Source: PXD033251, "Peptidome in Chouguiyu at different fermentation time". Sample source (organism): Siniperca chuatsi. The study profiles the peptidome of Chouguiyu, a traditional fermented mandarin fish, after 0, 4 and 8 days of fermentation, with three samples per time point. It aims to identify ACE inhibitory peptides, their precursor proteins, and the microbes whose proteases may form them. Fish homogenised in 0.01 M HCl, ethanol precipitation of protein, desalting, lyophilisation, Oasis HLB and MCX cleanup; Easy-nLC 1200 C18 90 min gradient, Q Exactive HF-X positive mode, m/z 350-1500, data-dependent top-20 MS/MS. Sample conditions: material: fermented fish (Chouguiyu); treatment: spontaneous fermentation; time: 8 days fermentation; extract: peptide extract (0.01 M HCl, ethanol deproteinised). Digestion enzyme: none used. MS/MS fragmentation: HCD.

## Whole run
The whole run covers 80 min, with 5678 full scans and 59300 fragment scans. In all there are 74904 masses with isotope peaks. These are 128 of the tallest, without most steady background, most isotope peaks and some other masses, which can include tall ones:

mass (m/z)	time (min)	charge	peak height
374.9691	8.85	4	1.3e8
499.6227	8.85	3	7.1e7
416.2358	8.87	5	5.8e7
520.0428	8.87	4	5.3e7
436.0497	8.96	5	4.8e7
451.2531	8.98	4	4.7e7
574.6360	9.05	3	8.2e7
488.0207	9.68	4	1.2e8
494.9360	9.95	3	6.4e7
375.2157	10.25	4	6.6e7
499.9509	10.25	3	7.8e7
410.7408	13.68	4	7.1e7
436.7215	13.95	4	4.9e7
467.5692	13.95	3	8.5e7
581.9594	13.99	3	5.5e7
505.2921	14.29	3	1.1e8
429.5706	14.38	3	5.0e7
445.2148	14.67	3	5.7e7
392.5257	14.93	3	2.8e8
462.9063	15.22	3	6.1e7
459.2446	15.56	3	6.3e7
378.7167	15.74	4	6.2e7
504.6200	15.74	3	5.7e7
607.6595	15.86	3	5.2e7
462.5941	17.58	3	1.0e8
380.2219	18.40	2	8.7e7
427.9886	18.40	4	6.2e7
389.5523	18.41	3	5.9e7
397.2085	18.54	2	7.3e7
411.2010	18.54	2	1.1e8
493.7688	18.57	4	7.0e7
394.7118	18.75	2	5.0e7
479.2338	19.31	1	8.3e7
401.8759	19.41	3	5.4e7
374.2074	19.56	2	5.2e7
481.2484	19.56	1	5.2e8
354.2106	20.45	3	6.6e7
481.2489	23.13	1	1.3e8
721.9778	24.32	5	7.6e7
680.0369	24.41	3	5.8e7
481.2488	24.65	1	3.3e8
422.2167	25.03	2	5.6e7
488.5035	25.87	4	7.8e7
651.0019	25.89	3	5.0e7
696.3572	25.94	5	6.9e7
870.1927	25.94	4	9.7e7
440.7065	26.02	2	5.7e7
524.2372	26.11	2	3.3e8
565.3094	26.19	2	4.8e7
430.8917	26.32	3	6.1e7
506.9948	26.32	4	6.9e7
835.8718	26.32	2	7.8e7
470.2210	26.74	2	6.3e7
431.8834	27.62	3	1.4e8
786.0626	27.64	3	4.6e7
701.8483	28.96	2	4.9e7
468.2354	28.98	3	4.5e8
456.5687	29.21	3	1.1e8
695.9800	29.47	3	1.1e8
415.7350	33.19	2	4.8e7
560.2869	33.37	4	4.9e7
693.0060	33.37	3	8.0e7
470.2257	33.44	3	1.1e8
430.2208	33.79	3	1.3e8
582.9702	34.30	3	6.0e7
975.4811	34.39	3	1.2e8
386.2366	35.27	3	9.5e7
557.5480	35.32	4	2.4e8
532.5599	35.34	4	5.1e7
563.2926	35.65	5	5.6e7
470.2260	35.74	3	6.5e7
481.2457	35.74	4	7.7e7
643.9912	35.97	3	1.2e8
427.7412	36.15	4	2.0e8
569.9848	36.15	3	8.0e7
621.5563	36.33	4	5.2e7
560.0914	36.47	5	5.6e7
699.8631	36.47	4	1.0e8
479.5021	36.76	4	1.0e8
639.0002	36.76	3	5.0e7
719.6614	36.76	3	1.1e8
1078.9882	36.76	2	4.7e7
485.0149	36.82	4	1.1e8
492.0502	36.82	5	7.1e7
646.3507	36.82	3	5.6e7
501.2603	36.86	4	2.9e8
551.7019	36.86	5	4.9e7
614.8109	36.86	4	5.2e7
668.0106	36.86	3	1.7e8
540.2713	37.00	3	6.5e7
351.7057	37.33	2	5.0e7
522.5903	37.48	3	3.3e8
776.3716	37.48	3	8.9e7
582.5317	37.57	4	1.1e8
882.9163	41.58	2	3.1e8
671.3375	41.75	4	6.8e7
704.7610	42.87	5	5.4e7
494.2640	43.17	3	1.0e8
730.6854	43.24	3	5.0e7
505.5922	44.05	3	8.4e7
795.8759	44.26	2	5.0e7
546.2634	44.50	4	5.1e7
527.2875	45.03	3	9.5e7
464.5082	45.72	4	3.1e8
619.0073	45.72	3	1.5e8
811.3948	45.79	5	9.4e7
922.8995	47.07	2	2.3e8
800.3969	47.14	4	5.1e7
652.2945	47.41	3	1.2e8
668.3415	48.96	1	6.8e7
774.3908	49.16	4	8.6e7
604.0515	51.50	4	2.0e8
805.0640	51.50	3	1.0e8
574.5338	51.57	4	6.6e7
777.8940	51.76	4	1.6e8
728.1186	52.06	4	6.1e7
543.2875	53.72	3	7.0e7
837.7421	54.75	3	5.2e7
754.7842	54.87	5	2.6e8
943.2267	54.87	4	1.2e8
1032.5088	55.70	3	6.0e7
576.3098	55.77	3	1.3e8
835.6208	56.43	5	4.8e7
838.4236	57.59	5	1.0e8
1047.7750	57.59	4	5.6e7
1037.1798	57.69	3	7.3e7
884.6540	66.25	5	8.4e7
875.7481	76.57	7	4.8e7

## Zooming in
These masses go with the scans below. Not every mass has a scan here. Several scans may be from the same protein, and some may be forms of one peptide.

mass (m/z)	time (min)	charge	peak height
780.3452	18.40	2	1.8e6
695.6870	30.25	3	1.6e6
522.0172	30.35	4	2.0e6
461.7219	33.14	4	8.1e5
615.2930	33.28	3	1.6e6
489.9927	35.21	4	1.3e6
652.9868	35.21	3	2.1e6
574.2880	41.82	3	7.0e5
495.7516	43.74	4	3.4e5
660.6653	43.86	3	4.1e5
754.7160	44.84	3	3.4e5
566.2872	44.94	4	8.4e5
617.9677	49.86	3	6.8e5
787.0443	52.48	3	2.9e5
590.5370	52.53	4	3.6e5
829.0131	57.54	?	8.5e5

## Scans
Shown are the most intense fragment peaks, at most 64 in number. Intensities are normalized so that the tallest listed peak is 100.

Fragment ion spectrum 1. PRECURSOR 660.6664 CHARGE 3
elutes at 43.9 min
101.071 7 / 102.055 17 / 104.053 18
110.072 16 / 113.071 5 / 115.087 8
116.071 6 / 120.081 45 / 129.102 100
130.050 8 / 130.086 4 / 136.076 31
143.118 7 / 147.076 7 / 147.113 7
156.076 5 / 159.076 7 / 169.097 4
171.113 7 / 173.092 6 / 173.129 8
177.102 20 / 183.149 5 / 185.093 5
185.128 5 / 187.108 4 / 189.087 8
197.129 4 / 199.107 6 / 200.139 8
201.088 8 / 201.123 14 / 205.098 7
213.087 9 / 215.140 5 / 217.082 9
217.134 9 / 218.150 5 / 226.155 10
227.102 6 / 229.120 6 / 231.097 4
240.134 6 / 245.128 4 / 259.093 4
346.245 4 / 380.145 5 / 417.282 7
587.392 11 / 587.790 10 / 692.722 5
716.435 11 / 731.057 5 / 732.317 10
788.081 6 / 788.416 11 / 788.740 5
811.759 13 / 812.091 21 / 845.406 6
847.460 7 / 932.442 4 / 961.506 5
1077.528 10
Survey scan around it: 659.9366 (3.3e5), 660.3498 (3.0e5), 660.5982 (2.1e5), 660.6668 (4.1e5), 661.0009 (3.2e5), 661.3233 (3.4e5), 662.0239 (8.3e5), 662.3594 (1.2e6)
Fragment matches: 102.06 (Imm-E); 104.05 (Imm-M); 129.10 (y1-H2O); 130.09 (y1-NH3); 147.11 (y1); 200.14 (y2-H2O); 201.12 (y2-NH3); 218.15 (y2); 346.25 (y3); 417.28 (y4); 587.39 (y6); 716.44 (y7); 732.32 (b6); 845.41 (b7); 847.46 (y8); 932.44 (b8); 961.51 (y9)
Rank 1: KMEIDDLSSNMEAVAKAK - 99%
Protein: Fast skeletal muscle myosin heavy chain isoform 3 (G0YU50, Siniperca chuatsi)

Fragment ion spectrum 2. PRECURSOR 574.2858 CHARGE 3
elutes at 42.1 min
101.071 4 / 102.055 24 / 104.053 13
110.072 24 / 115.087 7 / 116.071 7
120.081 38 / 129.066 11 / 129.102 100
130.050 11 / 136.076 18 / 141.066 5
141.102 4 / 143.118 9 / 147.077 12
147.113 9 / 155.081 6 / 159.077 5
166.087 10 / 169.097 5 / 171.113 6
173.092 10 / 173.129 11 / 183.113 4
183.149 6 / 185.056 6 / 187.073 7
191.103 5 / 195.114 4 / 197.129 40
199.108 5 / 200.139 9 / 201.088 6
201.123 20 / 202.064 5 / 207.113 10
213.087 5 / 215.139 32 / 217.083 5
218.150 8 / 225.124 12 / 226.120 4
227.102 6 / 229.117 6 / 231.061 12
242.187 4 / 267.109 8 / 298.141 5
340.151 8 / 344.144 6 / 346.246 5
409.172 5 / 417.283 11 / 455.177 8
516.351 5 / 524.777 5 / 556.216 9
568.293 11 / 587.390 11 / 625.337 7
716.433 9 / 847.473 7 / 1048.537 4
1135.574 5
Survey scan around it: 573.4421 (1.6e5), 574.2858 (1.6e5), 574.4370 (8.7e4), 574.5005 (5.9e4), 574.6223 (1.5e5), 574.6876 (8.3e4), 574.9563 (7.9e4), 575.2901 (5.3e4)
Against scan 1, the neutral mass is about 259.14 Da lighter. Recurring here: scan 1's y1, y2, y3, y4, y6, y7 and y8.
Fragment matches: 102.06 (a1); 104.05 (Imm-M); 129.10 (y1-H2O); 147.11 (y1); 200.14 (y2-H2O); 201.12 (y2-NH3); 215.14 (a2); 218.15 (y2); 225.12 (b2-H2O); 340.15 (b3-H2O); 344.14 (IDD internal); 346.25 (y3); 417.28 (y4); 455.18 (b4-H2O); 516.35 (y5); 524.78 (y10²⁺); 568.29 (y11²⁺); 587.39 (y6); 716.43 (y7); 847.47 (y8); 1135.57 (y11)
Rank 1: EIDDLSSNMEAVAKAK - 99%
Protein: Fast skeletal muscle myosin heavy chain isoform 3 (G0YU50, Siniperca chuatsi)

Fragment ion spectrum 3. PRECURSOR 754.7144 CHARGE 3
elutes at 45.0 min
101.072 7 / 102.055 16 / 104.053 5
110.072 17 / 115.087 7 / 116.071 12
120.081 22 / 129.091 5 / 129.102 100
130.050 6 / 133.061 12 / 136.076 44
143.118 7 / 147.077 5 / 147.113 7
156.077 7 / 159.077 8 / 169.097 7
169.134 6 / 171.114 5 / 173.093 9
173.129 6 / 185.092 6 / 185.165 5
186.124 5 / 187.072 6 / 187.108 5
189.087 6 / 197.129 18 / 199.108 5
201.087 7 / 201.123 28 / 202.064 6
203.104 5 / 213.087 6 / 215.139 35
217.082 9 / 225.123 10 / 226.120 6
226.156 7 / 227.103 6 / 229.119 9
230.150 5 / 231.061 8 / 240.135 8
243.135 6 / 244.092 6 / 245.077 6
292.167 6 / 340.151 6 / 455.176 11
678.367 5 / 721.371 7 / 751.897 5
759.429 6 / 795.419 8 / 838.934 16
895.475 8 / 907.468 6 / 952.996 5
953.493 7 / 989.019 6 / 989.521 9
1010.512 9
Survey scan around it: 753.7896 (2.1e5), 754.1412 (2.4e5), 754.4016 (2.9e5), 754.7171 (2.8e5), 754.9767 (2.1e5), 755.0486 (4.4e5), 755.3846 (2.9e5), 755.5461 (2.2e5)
Relative to scan 2, this peptide measures about 541.29 Da heavier. The peaks in common include scan 2's y1. Shifted by that mass, divided by the ion's charge: that scan's y2 to 759.43 (y7 here), y10²⁺ to 795.42 (y15²⁺ here), y11²⁺ to 838.93 (y16²⁺ here).
Fragment matches: 102.06 (a1); 104.05 (Imm-M); 129.10 (y1-H2O); 147.11 (y1); 215.14 (a2); 225.12 (b2-H2O); 243.14 (b2); 340.15 (b3-H2O); 455.18 (b4-H2O); 751.90 (y14²⁺); 759.43 (y7); 795.42 (y15²⁺); 838.93 (y16²⁺); 895.48 (y17²⁺); 953.00 (y18²⁺); 953.49 (y18²⁺ M+1); 1010.51 (y19²⁺)
Rank 1: EIDDLSSNMEAVAKAKGNLEK - 90%
Protein: Fast skeletal muscle myosin heavy chain isoform 3 (G0YU50, Siniperca chuatsi)

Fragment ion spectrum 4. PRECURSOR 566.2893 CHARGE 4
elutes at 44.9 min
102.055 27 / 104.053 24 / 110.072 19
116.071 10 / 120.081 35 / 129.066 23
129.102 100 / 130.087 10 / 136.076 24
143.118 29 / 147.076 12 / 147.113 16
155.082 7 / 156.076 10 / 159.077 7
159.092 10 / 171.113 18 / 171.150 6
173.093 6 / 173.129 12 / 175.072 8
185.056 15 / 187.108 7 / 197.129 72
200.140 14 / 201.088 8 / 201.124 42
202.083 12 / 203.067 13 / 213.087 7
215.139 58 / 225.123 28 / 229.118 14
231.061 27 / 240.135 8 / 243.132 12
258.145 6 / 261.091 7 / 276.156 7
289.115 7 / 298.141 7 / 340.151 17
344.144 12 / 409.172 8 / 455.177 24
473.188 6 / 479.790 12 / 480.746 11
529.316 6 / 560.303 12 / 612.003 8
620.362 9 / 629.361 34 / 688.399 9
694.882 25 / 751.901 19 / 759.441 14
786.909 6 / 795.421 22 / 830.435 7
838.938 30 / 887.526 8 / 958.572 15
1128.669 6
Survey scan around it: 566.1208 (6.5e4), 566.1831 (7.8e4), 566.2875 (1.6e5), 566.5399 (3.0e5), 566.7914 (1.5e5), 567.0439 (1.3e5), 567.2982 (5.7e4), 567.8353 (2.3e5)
The same neutral mass as scan 3, at another charge and at about the same time. The peaks in common include that scan's b2, y1, y7, y14²⁺, y15²⁺ and y16²⁺.
Fragment matches: 102.06 (a1); 104.05 (Imm-M); 129.10 (y1-H2O); 130.09 (y1-NH3); 143.12 (AV-CO internal); 147.08 (SS-CO internal); 147.11 (y1); 171.11 (AV internal); 173.09 (EA-CO internal); 173.13 (LS-CO internal); 175.07 (SS internal); 200.14 (AK internal); 201.09 (EA internal); 201.12 (LS internal); 202.08 (SN internal); 203.07 (DD-CO internal); 215.14 (a2); 225.12 (b2-H2O); 229.12 (ID internal); 231.06 (DD internal); 243.13 (b2); 258.15 (y2-H2O); 261.09 (ME internal); 276.16 (y2); 289.12 (SSN internal); 340.15 (b3-H2O); 344.14 (IDD internal); 455.18 (b4-H2O); 473.19 (b4); 479.79 (y9²⁺); 529.32 (y10²⁺); 560.30 (y5); 620.36 (y12-H2O²⁺); 629.36 (y12²⁺); 688.40 (y6); 694.88 (y13²⁺); 751.90 (y14²⁺); 759.44 (y7); 786.91 (y15-NH3²⁺); 795.42 (y15²⁺); 830.44 (y16-NH3²⁺); 838.94 (y16²⁺); 887.53 (y8); 958.57 (y9); 1128.67 (y11)
Rank 1: EIDDLSSNMEAVAKAKGNLEK - 99%
Protein: Fast skeletal muscle myosin heavy chain isoform 3 (G0YU50, Siniperca chuatsi)

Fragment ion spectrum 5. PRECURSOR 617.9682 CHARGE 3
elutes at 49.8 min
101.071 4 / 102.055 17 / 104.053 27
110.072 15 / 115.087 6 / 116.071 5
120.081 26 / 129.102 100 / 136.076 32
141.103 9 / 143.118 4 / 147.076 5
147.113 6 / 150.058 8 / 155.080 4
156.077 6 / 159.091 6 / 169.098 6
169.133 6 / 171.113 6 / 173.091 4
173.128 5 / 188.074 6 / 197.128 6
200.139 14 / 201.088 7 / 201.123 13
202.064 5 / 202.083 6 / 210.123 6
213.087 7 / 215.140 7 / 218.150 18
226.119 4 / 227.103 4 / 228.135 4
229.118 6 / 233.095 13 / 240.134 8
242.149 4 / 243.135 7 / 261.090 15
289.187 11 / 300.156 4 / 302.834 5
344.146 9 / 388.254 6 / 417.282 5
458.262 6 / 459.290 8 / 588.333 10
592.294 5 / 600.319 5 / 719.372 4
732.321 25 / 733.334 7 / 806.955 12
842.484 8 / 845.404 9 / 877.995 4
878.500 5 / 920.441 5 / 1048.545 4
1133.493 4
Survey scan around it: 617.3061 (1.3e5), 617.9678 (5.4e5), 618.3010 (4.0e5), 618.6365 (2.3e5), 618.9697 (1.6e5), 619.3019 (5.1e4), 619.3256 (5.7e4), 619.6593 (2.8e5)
Compared with scan 1, the neutral mass is about 128.09 Da lighter. Shared peaks include that scan's b6 and b7. Shifted by that mass: scan 1's y3 to 218.15 (y2 here), y4 to 289.19 (y3 here), y6 to 459.29 (y5 here), y7 to 588.33 (y6 here), y8 to 719.37 (y7 here).
Fragment matches: 102.06 (Imm-E); 104.05 (Imm-M); 200.14 (y2-H2O); 201.12 (y2-NH3); 218.15 (y2); 242.15 (AVA internal); 289.19 (y3); 300.16 (EAV internal); 344.15 (IDD internal); 388.25 (y4); 459.29 (y5); 588.33 (y6); 719.37 (y7); 732.32 (b6); 845.40 (b7); 920.44 (y9)
Rank 1: KMEIDDLSSNMEAVAKA - 99%
Protein: Fast skeletal muscle myosin heavy chain isoform 3 (G0YU50, Siniperca chuatsi)

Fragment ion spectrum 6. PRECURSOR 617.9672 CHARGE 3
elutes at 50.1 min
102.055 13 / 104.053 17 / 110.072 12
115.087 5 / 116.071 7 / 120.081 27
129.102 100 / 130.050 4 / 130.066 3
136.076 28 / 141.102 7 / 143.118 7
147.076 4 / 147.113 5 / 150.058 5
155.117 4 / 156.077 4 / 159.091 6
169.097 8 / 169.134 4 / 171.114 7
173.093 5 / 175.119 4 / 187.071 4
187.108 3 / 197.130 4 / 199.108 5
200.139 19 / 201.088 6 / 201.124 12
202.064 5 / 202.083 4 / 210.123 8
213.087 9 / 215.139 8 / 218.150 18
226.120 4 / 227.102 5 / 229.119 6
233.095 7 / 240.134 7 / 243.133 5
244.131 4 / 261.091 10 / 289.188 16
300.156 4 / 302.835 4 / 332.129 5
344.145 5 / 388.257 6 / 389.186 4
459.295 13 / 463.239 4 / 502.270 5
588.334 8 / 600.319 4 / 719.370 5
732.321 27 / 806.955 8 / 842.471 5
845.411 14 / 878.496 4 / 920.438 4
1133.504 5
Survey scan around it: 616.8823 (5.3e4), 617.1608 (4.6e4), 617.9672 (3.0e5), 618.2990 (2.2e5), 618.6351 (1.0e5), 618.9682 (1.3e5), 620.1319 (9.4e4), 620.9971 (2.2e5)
The same precursor as scan 5 and at about the same time. The peaks in common include scan 5's b7, y2, y3, y4, y5, y6, y7 and y9.
Fragment matches: 102.06 (Imm-E); 104.05 (Imm-M); 200.14 (y2-H2O); 201.12 (y2-NH3); 218.15 (y2); 289.19 (y3); 300.16 (EAV internal); 332.13 (MEA internal); 344.15 (IDD internal); 388.26 (y4); 389.19 (b3); 459.30 (y5); 502.27 (b4); 588.33 (y6); 719.37 (y7); 732.32 (b6); 845.41 (b7); 920.44 (y9); 1133.50 (b10)
Rank 1: KMEIDDLSSNMEAVAKA - 99%
Protein: Fast skeletal muscle myosin heavy chain isoform 3 (G0YU50, Siniperca chuatsi)

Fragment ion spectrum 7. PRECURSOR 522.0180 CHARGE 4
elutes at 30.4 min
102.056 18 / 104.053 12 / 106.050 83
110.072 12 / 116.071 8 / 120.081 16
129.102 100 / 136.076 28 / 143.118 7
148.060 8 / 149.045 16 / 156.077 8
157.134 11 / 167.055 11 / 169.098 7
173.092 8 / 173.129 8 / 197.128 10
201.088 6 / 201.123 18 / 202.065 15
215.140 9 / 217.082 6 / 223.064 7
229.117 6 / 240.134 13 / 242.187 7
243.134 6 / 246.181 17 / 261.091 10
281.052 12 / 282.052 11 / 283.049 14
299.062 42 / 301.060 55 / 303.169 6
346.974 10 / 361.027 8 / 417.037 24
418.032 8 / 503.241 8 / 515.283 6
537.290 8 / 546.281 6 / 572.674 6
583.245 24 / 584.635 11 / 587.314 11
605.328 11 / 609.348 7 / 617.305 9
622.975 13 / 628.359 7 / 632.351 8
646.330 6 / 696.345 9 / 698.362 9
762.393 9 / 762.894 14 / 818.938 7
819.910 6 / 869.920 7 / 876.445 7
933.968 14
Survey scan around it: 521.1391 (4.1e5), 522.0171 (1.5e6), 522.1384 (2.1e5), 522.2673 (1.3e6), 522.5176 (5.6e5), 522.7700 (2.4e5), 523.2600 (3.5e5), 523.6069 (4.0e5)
Fragment matches: 102.06 (Imm-E); 104.05 (Imm-M); 106.05 (y1); 136.08 (Imm-Y); 201.12 (y2-H2O); 242.19 (b2); 515.28 (EKEK internal); 584.64 (b14³⁺); 622.98 (b15³⁺); 628.36 (b5); 632.35 (b10²⁺); 762.39 (b12²⁺); 762.89 (b12²⁺ M+1); 818.94 (b13²⁺); 876.45 (b14²⁺); 933.97 (b15²⁺)
Rank 1: KLEKEKSEYKMEIDDLS - 99%
Protein: Fast skeletal muscle myosin heavy chain isoform 3 (G0YU50, Siniperca chuatsi)

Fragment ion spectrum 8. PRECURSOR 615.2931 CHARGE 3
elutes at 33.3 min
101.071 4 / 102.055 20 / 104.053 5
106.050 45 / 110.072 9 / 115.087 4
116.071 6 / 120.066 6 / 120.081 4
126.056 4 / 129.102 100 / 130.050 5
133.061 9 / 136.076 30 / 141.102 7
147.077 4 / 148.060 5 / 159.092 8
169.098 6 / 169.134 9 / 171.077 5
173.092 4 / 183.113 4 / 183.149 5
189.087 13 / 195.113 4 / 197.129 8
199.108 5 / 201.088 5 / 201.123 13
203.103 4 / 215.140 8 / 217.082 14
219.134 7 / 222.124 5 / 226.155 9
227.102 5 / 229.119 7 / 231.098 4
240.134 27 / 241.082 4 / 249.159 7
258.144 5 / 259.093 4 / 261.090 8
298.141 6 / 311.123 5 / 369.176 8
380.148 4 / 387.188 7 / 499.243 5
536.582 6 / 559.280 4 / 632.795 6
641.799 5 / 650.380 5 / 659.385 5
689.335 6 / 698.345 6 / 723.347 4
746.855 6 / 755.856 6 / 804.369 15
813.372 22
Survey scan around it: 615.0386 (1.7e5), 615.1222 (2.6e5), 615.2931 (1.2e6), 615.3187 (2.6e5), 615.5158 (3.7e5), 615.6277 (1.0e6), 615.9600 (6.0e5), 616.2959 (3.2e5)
Relative to scan 7, this peptide measures about 241.19 Da lighter. Recurring here: scan 7's y1. Shifted by that mass, divided by the ion's charge: that scan's b12²⁺ to 641.80 (b10²⁺ here), b13²⁺ to 698.35 (b11²⁺ here), b14²⁺ to 755.86 (b12²⁺ here), b15²⁺ to 813.37 (b13²⁺ here).
Fragment matches: 102.06 (a1); 104.05 (Imm-M); 106.05 (y1); 136.08 (Imm-Y); 201.12 (y2-H2O); 219.13 (y2); 240.13 (b2-H2O); 258.14 (b2); 369.18 (b3-H2O); 380.15 (SEY internal); 387.19 (b3); 632.80 (b10-H2O²⁺); 641.80 (b10²⁺); 689.34 (b11-H2O²⁺); 698.35 (b11²⁺); 746.86 (b12-H2O²⁺); 755.86 (b12²⁺); 804.37 (b13-H2O²⁺); 813.37 (b13²⁺)
Rank 1: EKEKSEYKMEIDDLS - 99%
Protein: Fast skeletal muscle myosin heavy chain isoform 3 (G0YU50, Siniperca chuatsi)

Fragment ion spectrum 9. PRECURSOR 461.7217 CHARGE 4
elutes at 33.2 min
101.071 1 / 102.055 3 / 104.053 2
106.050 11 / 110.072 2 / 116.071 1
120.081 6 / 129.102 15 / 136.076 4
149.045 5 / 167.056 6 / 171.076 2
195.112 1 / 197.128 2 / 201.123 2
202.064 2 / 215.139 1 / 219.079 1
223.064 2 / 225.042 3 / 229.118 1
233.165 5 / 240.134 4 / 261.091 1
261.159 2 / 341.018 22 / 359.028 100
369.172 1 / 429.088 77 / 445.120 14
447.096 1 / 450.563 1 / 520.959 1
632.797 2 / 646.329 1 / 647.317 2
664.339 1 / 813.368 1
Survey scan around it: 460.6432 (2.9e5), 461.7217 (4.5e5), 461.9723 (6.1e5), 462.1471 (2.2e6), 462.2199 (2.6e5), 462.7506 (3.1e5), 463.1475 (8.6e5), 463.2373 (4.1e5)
Fragment matches: 102.06 (a1); 104.05 (Imm-M); 106.05 (y1); 136.08 (Imm-Y); 201.12 (y2-H2O); 240.13 (b2-H2O); 369.17 (b3-H2O); 632.80 (b10-H2O²⁺); 813.37 (b13²⁺)
Rank 1: EKEKSEYKMEIDDLS - 60% / something else - 40%
Protein: Fast skeletal muscle myosin heavy chain isoform 3 (G0YU50, Siniperca chuatsi), if the peptide is right

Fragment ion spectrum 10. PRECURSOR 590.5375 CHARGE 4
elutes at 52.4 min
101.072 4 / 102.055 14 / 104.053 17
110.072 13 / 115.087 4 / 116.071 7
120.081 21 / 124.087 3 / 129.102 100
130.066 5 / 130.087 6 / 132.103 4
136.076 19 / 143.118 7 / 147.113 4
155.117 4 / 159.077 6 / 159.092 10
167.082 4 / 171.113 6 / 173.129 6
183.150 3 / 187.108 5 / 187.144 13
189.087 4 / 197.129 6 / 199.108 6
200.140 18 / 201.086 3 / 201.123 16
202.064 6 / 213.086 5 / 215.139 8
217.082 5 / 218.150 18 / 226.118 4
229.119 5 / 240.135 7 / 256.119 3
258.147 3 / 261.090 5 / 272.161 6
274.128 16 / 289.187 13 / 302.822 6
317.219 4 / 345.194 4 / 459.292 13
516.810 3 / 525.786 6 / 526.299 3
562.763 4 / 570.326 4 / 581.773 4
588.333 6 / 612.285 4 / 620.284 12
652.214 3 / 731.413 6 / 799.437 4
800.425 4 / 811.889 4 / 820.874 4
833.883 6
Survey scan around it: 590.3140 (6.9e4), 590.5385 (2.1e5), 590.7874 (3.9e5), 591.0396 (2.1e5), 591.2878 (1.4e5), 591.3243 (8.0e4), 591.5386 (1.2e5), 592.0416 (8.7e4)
Relative to scan 5, this peptide measures about 507.24 Da heavier. Shared peaks include scan 5's y2, y3, y5 and y6.
Fragment matches: 102.06 (Imm-E); 104.05 (Imm-M); 136.08 (Imm-Y); 199.11 (b2-NH3); 200.14 (y2-H2O); 201.12 (y2-NH3); 218.15 (y2); 272.16 (y3-NH3); 289.19 (y3); 459.29 (y5); 562.76 (b9²⁺); 570.33 (y6-H2O); 588.33 (y6); 620.28 (b10²⁺); 820.87 (b14²⁺)
Rank 1: KSEYKMEIDDLSSNMEAVAKA - 90%
Protein: Fast skeletal muscle myosin heavy chain isoform 3 (G0YU50, Siniperca chuatsi)

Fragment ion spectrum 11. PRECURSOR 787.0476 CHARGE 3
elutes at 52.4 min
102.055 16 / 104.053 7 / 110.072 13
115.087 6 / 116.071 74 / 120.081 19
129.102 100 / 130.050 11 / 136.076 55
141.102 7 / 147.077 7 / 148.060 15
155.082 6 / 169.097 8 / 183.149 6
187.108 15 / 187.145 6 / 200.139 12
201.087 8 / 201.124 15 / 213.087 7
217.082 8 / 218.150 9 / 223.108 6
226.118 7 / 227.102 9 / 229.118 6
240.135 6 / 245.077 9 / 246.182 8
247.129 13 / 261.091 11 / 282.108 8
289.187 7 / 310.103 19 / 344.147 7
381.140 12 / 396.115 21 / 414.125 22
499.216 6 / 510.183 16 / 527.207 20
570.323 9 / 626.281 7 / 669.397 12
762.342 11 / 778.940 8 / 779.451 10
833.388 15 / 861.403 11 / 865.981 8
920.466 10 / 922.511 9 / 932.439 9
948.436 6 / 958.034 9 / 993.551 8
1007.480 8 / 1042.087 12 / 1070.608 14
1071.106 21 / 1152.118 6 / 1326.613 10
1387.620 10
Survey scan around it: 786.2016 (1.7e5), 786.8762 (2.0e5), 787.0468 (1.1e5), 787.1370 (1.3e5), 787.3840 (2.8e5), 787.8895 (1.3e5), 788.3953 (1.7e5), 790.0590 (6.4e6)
Fragment matches: 102.06 (Imm-E); 104.05 (Imm-M); 136.08 (Imm-Y); 200.14 (y2-H2O); 201.12 (y2-NH3); 218.15 (y2); 289.19 (y3); 570.32 (y6-H2O); 920.47 (y9); 1007.48 (y10)
Rank 1: KSEYKMEIDDLSSNMEAVAKA - 60% / something else - 40%
Protein: Fast skeletal muscle myosin heavy chain isoform 3 (G0YU50, Siniperca chuatsi), if the peptide is right

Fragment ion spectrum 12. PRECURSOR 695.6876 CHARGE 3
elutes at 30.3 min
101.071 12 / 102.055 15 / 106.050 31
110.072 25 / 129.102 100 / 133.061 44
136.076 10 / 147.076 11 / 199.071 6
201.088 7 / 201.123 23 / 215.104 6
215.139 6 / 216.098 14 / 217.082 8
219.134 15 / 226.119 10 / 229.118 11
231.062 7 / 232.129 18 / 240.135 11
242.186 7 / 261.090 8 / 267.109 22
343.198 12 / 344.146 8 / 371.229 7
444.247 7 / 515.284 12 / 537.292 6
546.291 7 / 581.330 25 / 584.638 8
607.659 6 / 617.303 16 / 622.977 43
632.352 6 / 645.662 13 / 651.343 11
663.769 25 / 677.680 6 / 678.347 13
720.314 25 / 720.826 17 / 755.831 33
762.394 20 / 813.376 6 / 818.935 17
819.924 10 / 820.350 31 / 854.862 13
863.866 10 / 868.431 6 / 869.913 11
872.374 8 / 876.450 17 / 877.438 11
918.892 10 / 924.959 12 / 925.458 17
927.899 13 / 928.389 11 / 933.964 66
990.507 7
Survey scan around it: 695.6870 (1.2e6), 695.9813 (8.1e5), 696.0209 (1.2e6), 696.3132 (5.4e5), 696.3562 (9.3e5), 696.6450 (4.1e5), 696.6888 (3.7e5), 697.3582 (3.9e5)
The same neutral mass as scan 7, in a different charge state and at about the same time. Shared peaks include that scan's b2, b10²⁺, b12²⁺, b13²⁺, b14²⁺, b15²⁺ and y1.
Fragment matches: 102.06 (Imm-E); 106.05 (y1); 136.08 (Imm-Y); 201.12 (y2-H2O); 219.13 (y2); 242.19 (b2); 344.15 (IDD internal); 371.23 (b3); 515.28 (EKEK internal); 632.35 (b10²⁺); 720.83 (y12-NH3²⁺); 762.39 (b12²⁺); 818.94 (b13²⁺); 876.45 (b14²⁺); 924.96 (b15-H2O²⁺); 925.46 (b15-NH3²⁺); 933.96 (b15²⁺); 990.51 (b16²⁺)
Rank 1: KLEKEKSEYKMEIDDLS - 99%
Protein: Fast skeletal muscle myosin heavy chain isoform 3 (G0YU50, Siniperca chuatsi)

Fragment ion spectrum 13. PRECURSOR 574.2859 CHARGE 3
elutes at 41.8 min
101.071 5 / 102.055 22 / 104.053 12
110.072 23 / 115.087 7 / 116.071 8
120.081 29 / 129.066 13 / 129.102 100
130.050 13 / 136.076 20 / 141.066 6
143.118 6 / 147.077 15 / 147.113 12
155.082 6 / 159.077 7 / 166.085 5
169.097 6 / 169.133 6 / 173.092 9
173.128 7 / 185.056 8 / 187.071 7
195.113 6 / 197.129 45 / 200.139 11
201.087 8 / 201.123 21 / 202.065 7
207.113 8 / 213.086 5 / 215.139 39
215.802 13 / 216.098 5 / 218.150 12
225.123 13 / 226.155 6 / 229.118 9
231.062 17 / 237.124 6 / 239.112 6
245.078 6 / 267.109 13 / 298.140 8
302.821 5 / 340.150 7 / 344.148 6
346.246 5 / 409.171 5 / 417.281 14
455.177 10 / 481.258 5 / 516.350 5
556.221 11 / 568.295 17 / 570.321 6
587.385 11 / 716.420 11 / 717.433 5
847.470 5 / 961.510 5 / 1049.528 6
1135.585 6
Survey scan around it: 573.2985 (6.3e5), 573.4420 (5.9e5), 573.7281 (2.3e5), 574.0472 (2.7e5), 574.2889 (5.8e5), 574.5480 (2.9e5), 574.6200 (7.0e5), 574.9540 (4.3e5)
The same precursor as scan 2 and at about the same time. Recurring here: scan 2's y3, y4, y5, y6, y7, y8, y11 and y11²⁺.
Fragment matches: 102.06 (a1); 104.05 (Imm-M); 129.10 (y1-H2O); 147.11 (y1); 200.14 (y2-H2O); 201.12 (y2-NH3); 215.14 (a2); 218.15 (y2); 225.12 (b2-H2O); 340.15 (b3-H2O); 346.25 (y3); 417.28 (y4); 455.18 (b4-H2O); 481.26 (y9²⁺); 516.35 (y5); 568.30 (y11²⁺); 587.39 (y6); 716.42 (y7); 847.47 (y8); 961.51 (y9); 1135.59 (y11)
Rank 1: EIDDLSSNMEAVAKAK - 99%
Protein: Fast skeletal muscle myosin heavy chain isoform 3 (G0YU50, Siniperca chuatsi)

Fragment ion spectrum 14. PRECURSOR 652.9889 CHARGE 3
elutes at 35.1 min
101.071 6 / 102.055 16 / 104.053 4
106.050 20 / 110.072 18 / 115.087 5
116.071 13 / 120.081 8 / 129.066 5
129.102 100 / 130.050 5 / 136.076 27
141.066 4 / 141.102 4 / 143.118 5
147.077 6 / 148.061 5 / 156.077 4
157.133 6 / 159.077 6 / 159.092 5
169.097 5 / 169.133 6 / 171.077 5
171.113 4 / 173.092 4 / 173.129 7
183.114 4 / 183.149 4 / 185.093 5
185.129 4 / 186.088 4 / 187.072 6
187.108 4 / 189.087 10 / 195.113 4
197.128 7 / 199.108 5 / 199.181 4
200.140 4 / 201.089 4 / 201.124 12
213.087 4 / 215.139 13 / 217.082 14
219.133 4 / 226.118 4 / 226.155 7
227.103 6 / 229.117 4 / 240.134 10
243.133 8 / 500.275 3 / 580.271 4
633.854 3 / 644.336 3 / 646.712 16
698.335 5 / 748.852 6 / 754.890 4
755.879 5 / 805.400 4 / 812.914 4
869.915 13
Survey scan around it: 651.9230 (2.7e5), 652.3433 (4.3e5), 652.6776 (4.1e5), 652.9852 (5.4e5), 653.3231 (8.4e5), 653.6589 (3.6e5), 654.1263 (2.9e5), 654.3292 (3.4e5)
Compared with scan 8, this peptide measures about 113.09 Da heavier. Recurring here: scan 8's y1 and y2. Shifted by that mass, divided by the ion's charge: scan 8's b3 to 500.28 (b4 here), b10²⁺ to 698.34 (b11²⁺ here), b11²⁺ to 754.89 (b12²⁺ here), b13²⁺ to 869.92 (b14²⁺ here).
Fragment matches: 102.06 (Imm-E); 104.05 (Imm-M); 106.05 (y1); 136.08 (Imm-Y); 201.12 (y2-H2O); 215.14 (a2); 219.13 (y2); 243.13 (b2); 500.28 (b4); 698.34 (b11²⁺); 754.89 (b12²⁺); 869.92 (b14²⁺)
Rank 1: LEKEKSEYKMEIDDLS - 90%
Protein: Fast skeletal muscle myosin heavy chain isoform 3 (G0YU50, Siniperca chuatsi)

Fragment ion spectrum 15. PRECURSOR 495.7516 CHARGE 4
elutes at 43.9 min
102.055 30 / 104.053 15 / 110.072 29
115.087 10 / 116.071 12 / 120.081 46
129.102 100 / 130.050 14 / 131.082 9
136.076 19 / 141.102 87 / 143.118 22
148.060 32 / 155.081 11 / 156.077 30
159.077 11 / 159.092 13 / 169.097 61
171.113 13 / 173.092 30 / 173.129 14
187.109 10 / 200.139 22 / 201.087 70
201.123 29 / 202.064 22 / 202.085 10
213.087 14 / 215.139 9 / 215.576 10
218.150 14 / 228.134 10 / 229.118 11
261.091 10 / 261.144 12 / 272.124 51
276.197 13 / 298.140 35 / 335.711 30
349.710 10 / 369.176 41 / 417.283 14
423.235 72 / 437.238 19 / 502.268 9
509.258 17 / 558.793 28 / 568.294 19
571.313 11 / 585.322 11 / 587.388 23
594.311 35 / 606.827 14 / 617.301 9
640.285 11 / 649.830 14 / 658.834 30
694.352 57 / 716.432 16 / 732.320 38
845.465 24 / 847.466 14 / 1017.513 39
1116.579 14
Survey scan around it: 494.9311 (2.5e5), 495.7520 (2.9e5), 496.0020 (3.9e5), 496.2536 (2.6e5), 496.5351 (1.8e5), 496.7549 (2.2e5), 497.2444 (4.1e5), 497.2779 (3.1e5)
Same neutral mass as scan 1, in a different charge state and at about the same time. Shared peaks include scan 1's b6, y2, y4, y6, y7 and y8.
Fragment matches: 102.06 (Imm-E); 104.05 (Imm-M); 129.10 (y1-H2O); 200.14 (y2-H2O); 201.12 (y2-NH3); 218.15 (y2); 349.71 (y7-H2O²⁺); 417.28 (y4); 502.27 (b4); 568.29 (y11²⁺); 587.39 (y6); 617.30 (b5); 716.43 (y7); 732.32 (b6); 847.47 (y8)
Rank 1: KMEIDDLSSNMEAVAKAK - 90%
Protein: Fast skeletal muscle myosin heavy chain isoform 3 (G0YU50, Siniperca chuatsi)

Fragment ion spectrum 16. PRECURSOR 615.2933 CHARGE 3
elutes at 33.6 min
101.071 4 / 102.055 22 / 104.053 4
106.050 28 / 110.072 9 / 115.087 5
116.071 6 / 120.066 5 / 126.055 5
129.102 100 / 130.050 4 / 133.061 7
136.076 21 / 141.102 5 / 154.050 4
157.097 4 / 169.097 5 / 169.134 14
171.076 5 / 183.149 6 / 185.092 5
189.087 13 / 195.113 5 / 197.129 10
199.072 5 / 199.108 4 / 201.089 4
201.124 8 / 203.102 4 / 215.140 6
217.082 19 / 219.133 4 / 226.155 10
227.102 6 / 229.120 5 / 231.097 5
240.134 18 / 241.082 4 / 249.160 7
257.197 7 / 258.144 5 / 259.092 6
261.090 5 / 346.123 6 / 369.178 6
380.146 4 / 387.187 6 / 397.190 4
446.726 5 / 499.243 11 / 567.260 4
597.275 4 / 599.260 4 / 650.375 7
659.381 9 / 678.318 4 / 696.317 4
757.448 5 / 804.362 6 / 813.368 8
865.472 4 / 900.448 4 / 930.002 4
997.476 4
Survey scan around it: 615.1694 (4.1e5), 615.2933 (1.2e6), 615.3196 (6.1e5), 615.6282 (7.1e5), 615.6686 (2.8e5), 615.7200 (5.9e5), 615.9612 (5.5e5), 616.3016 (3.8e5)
Same precursor as scan 8 and at about the same time. Shared peaks include that scan's b2, b3, b13²⁺, y1 and y2.
Fragment matches: 102.06 (a1); 104.05 (Imm-M); 106.05 (y1); 136.08 (Imm-Y); 185.09 (b3-H2O²⁺); 201.12 (y2-H2O); 219.13 (y2); 240.13 (b2-H2O); 258.14 (b2); 369.18 (b3-H2O); 380.15 (SEY internal); 387.19 (b3); 804.36 (b13-H2O²⁺); 813.37 (b13²⁺)
Rank 1: EKEKSEYKMEIDDLS - 90%
Protein: Fast skeletal muscle myosin heavy chain isoform 3 (G0YU50, Siniperca chuatsi)

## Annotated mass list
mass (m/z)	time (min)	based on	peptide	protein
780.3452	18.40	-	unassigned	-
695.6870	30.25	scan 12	KLEKEKSEYKMEIDDLS	Fast skeletal muscle myosin heavy chain isoform 3 (G0YU50)
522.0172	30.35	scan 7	KLEKEKSEYKMEIDDLS	Fast skeletal muscle myosin heavy chain isoform 3 (G0YU50)
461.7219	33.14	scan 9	EKEKSEYKMEIDDLS (uncertain)	Fast skeletal muscle myosin heavy chain isoform 3 (G0YU50), if the peptide is right
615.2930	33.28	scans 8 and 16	EKEKSEYKMEIDDLS	Fast skeletal muscle myosin heavy chain isoform 3 (G0YU50)
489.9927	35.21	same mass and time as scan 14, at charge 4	LEKEKSEYKMEIDDLS	Fast skeletal muscle myosin heavy chain isoform 3 (G0YU50)
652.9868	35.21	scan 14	LEKEKSEYKMEIDDLS	Fast skeletal muscle myosin heavy chain isoform 3 (G0YU50)
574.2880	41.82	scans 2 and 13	EIDDLSSNMEAVAKAK	Fast skeletal muscle myosin heavy chain isoform 3 (G0YU50)
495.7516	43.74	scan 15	KMEIDDLSSNMEAVAKAK	Fast skeletal muscle myosin heavy chain isoform 3 (G0YU50)
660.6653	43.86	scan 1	KMEIDDLSSNMEAVAKAK	Fast skeletal muscle myosin heavy chain isoform 3 (G0YU50)
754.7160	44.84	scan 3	EIDDLSSNMEAVAKAKGNLEK	Fast skeletal muscle myosin heavy chain isoform 3 (G0YU50)
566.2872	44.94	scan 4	EIDDLSSNMEAVAKAKGNLEK	Fast skeletal muscle myosin heavy chain isoform 3 (G0YU50)
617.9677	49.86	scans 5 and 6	KMEIDDLSSNMEAVAKA	Fast skeletal muscle myosin heavy chain isoform 3 (G0YU50)
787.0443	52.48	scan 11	KSEYKMEIDDLSSNMEAVAKA (uncertain)	Fast skeletal muscle myosin heavy chain isoform 3 (G0YU50), if the peptide is right
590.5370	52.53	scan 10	KSEYKMEIDDLSSNMEAVAKA	Fast skeletal muscle myosin heavy chain isoform 3 (G0YU50)
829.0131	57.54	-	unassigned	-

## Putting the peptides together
- Scans 1, 2, 3, 4, 5, 6, 7, 8, 10, 12, 13, 14, 15 and 16: 8 peptides of Fast skeletal muscle myosin heavy chain isoform 3 (G0YU50, Siniperca chuatsi). These scans cover residues 1219-1250 of its 1937 residues. Scans 9 and 11 may belong here too.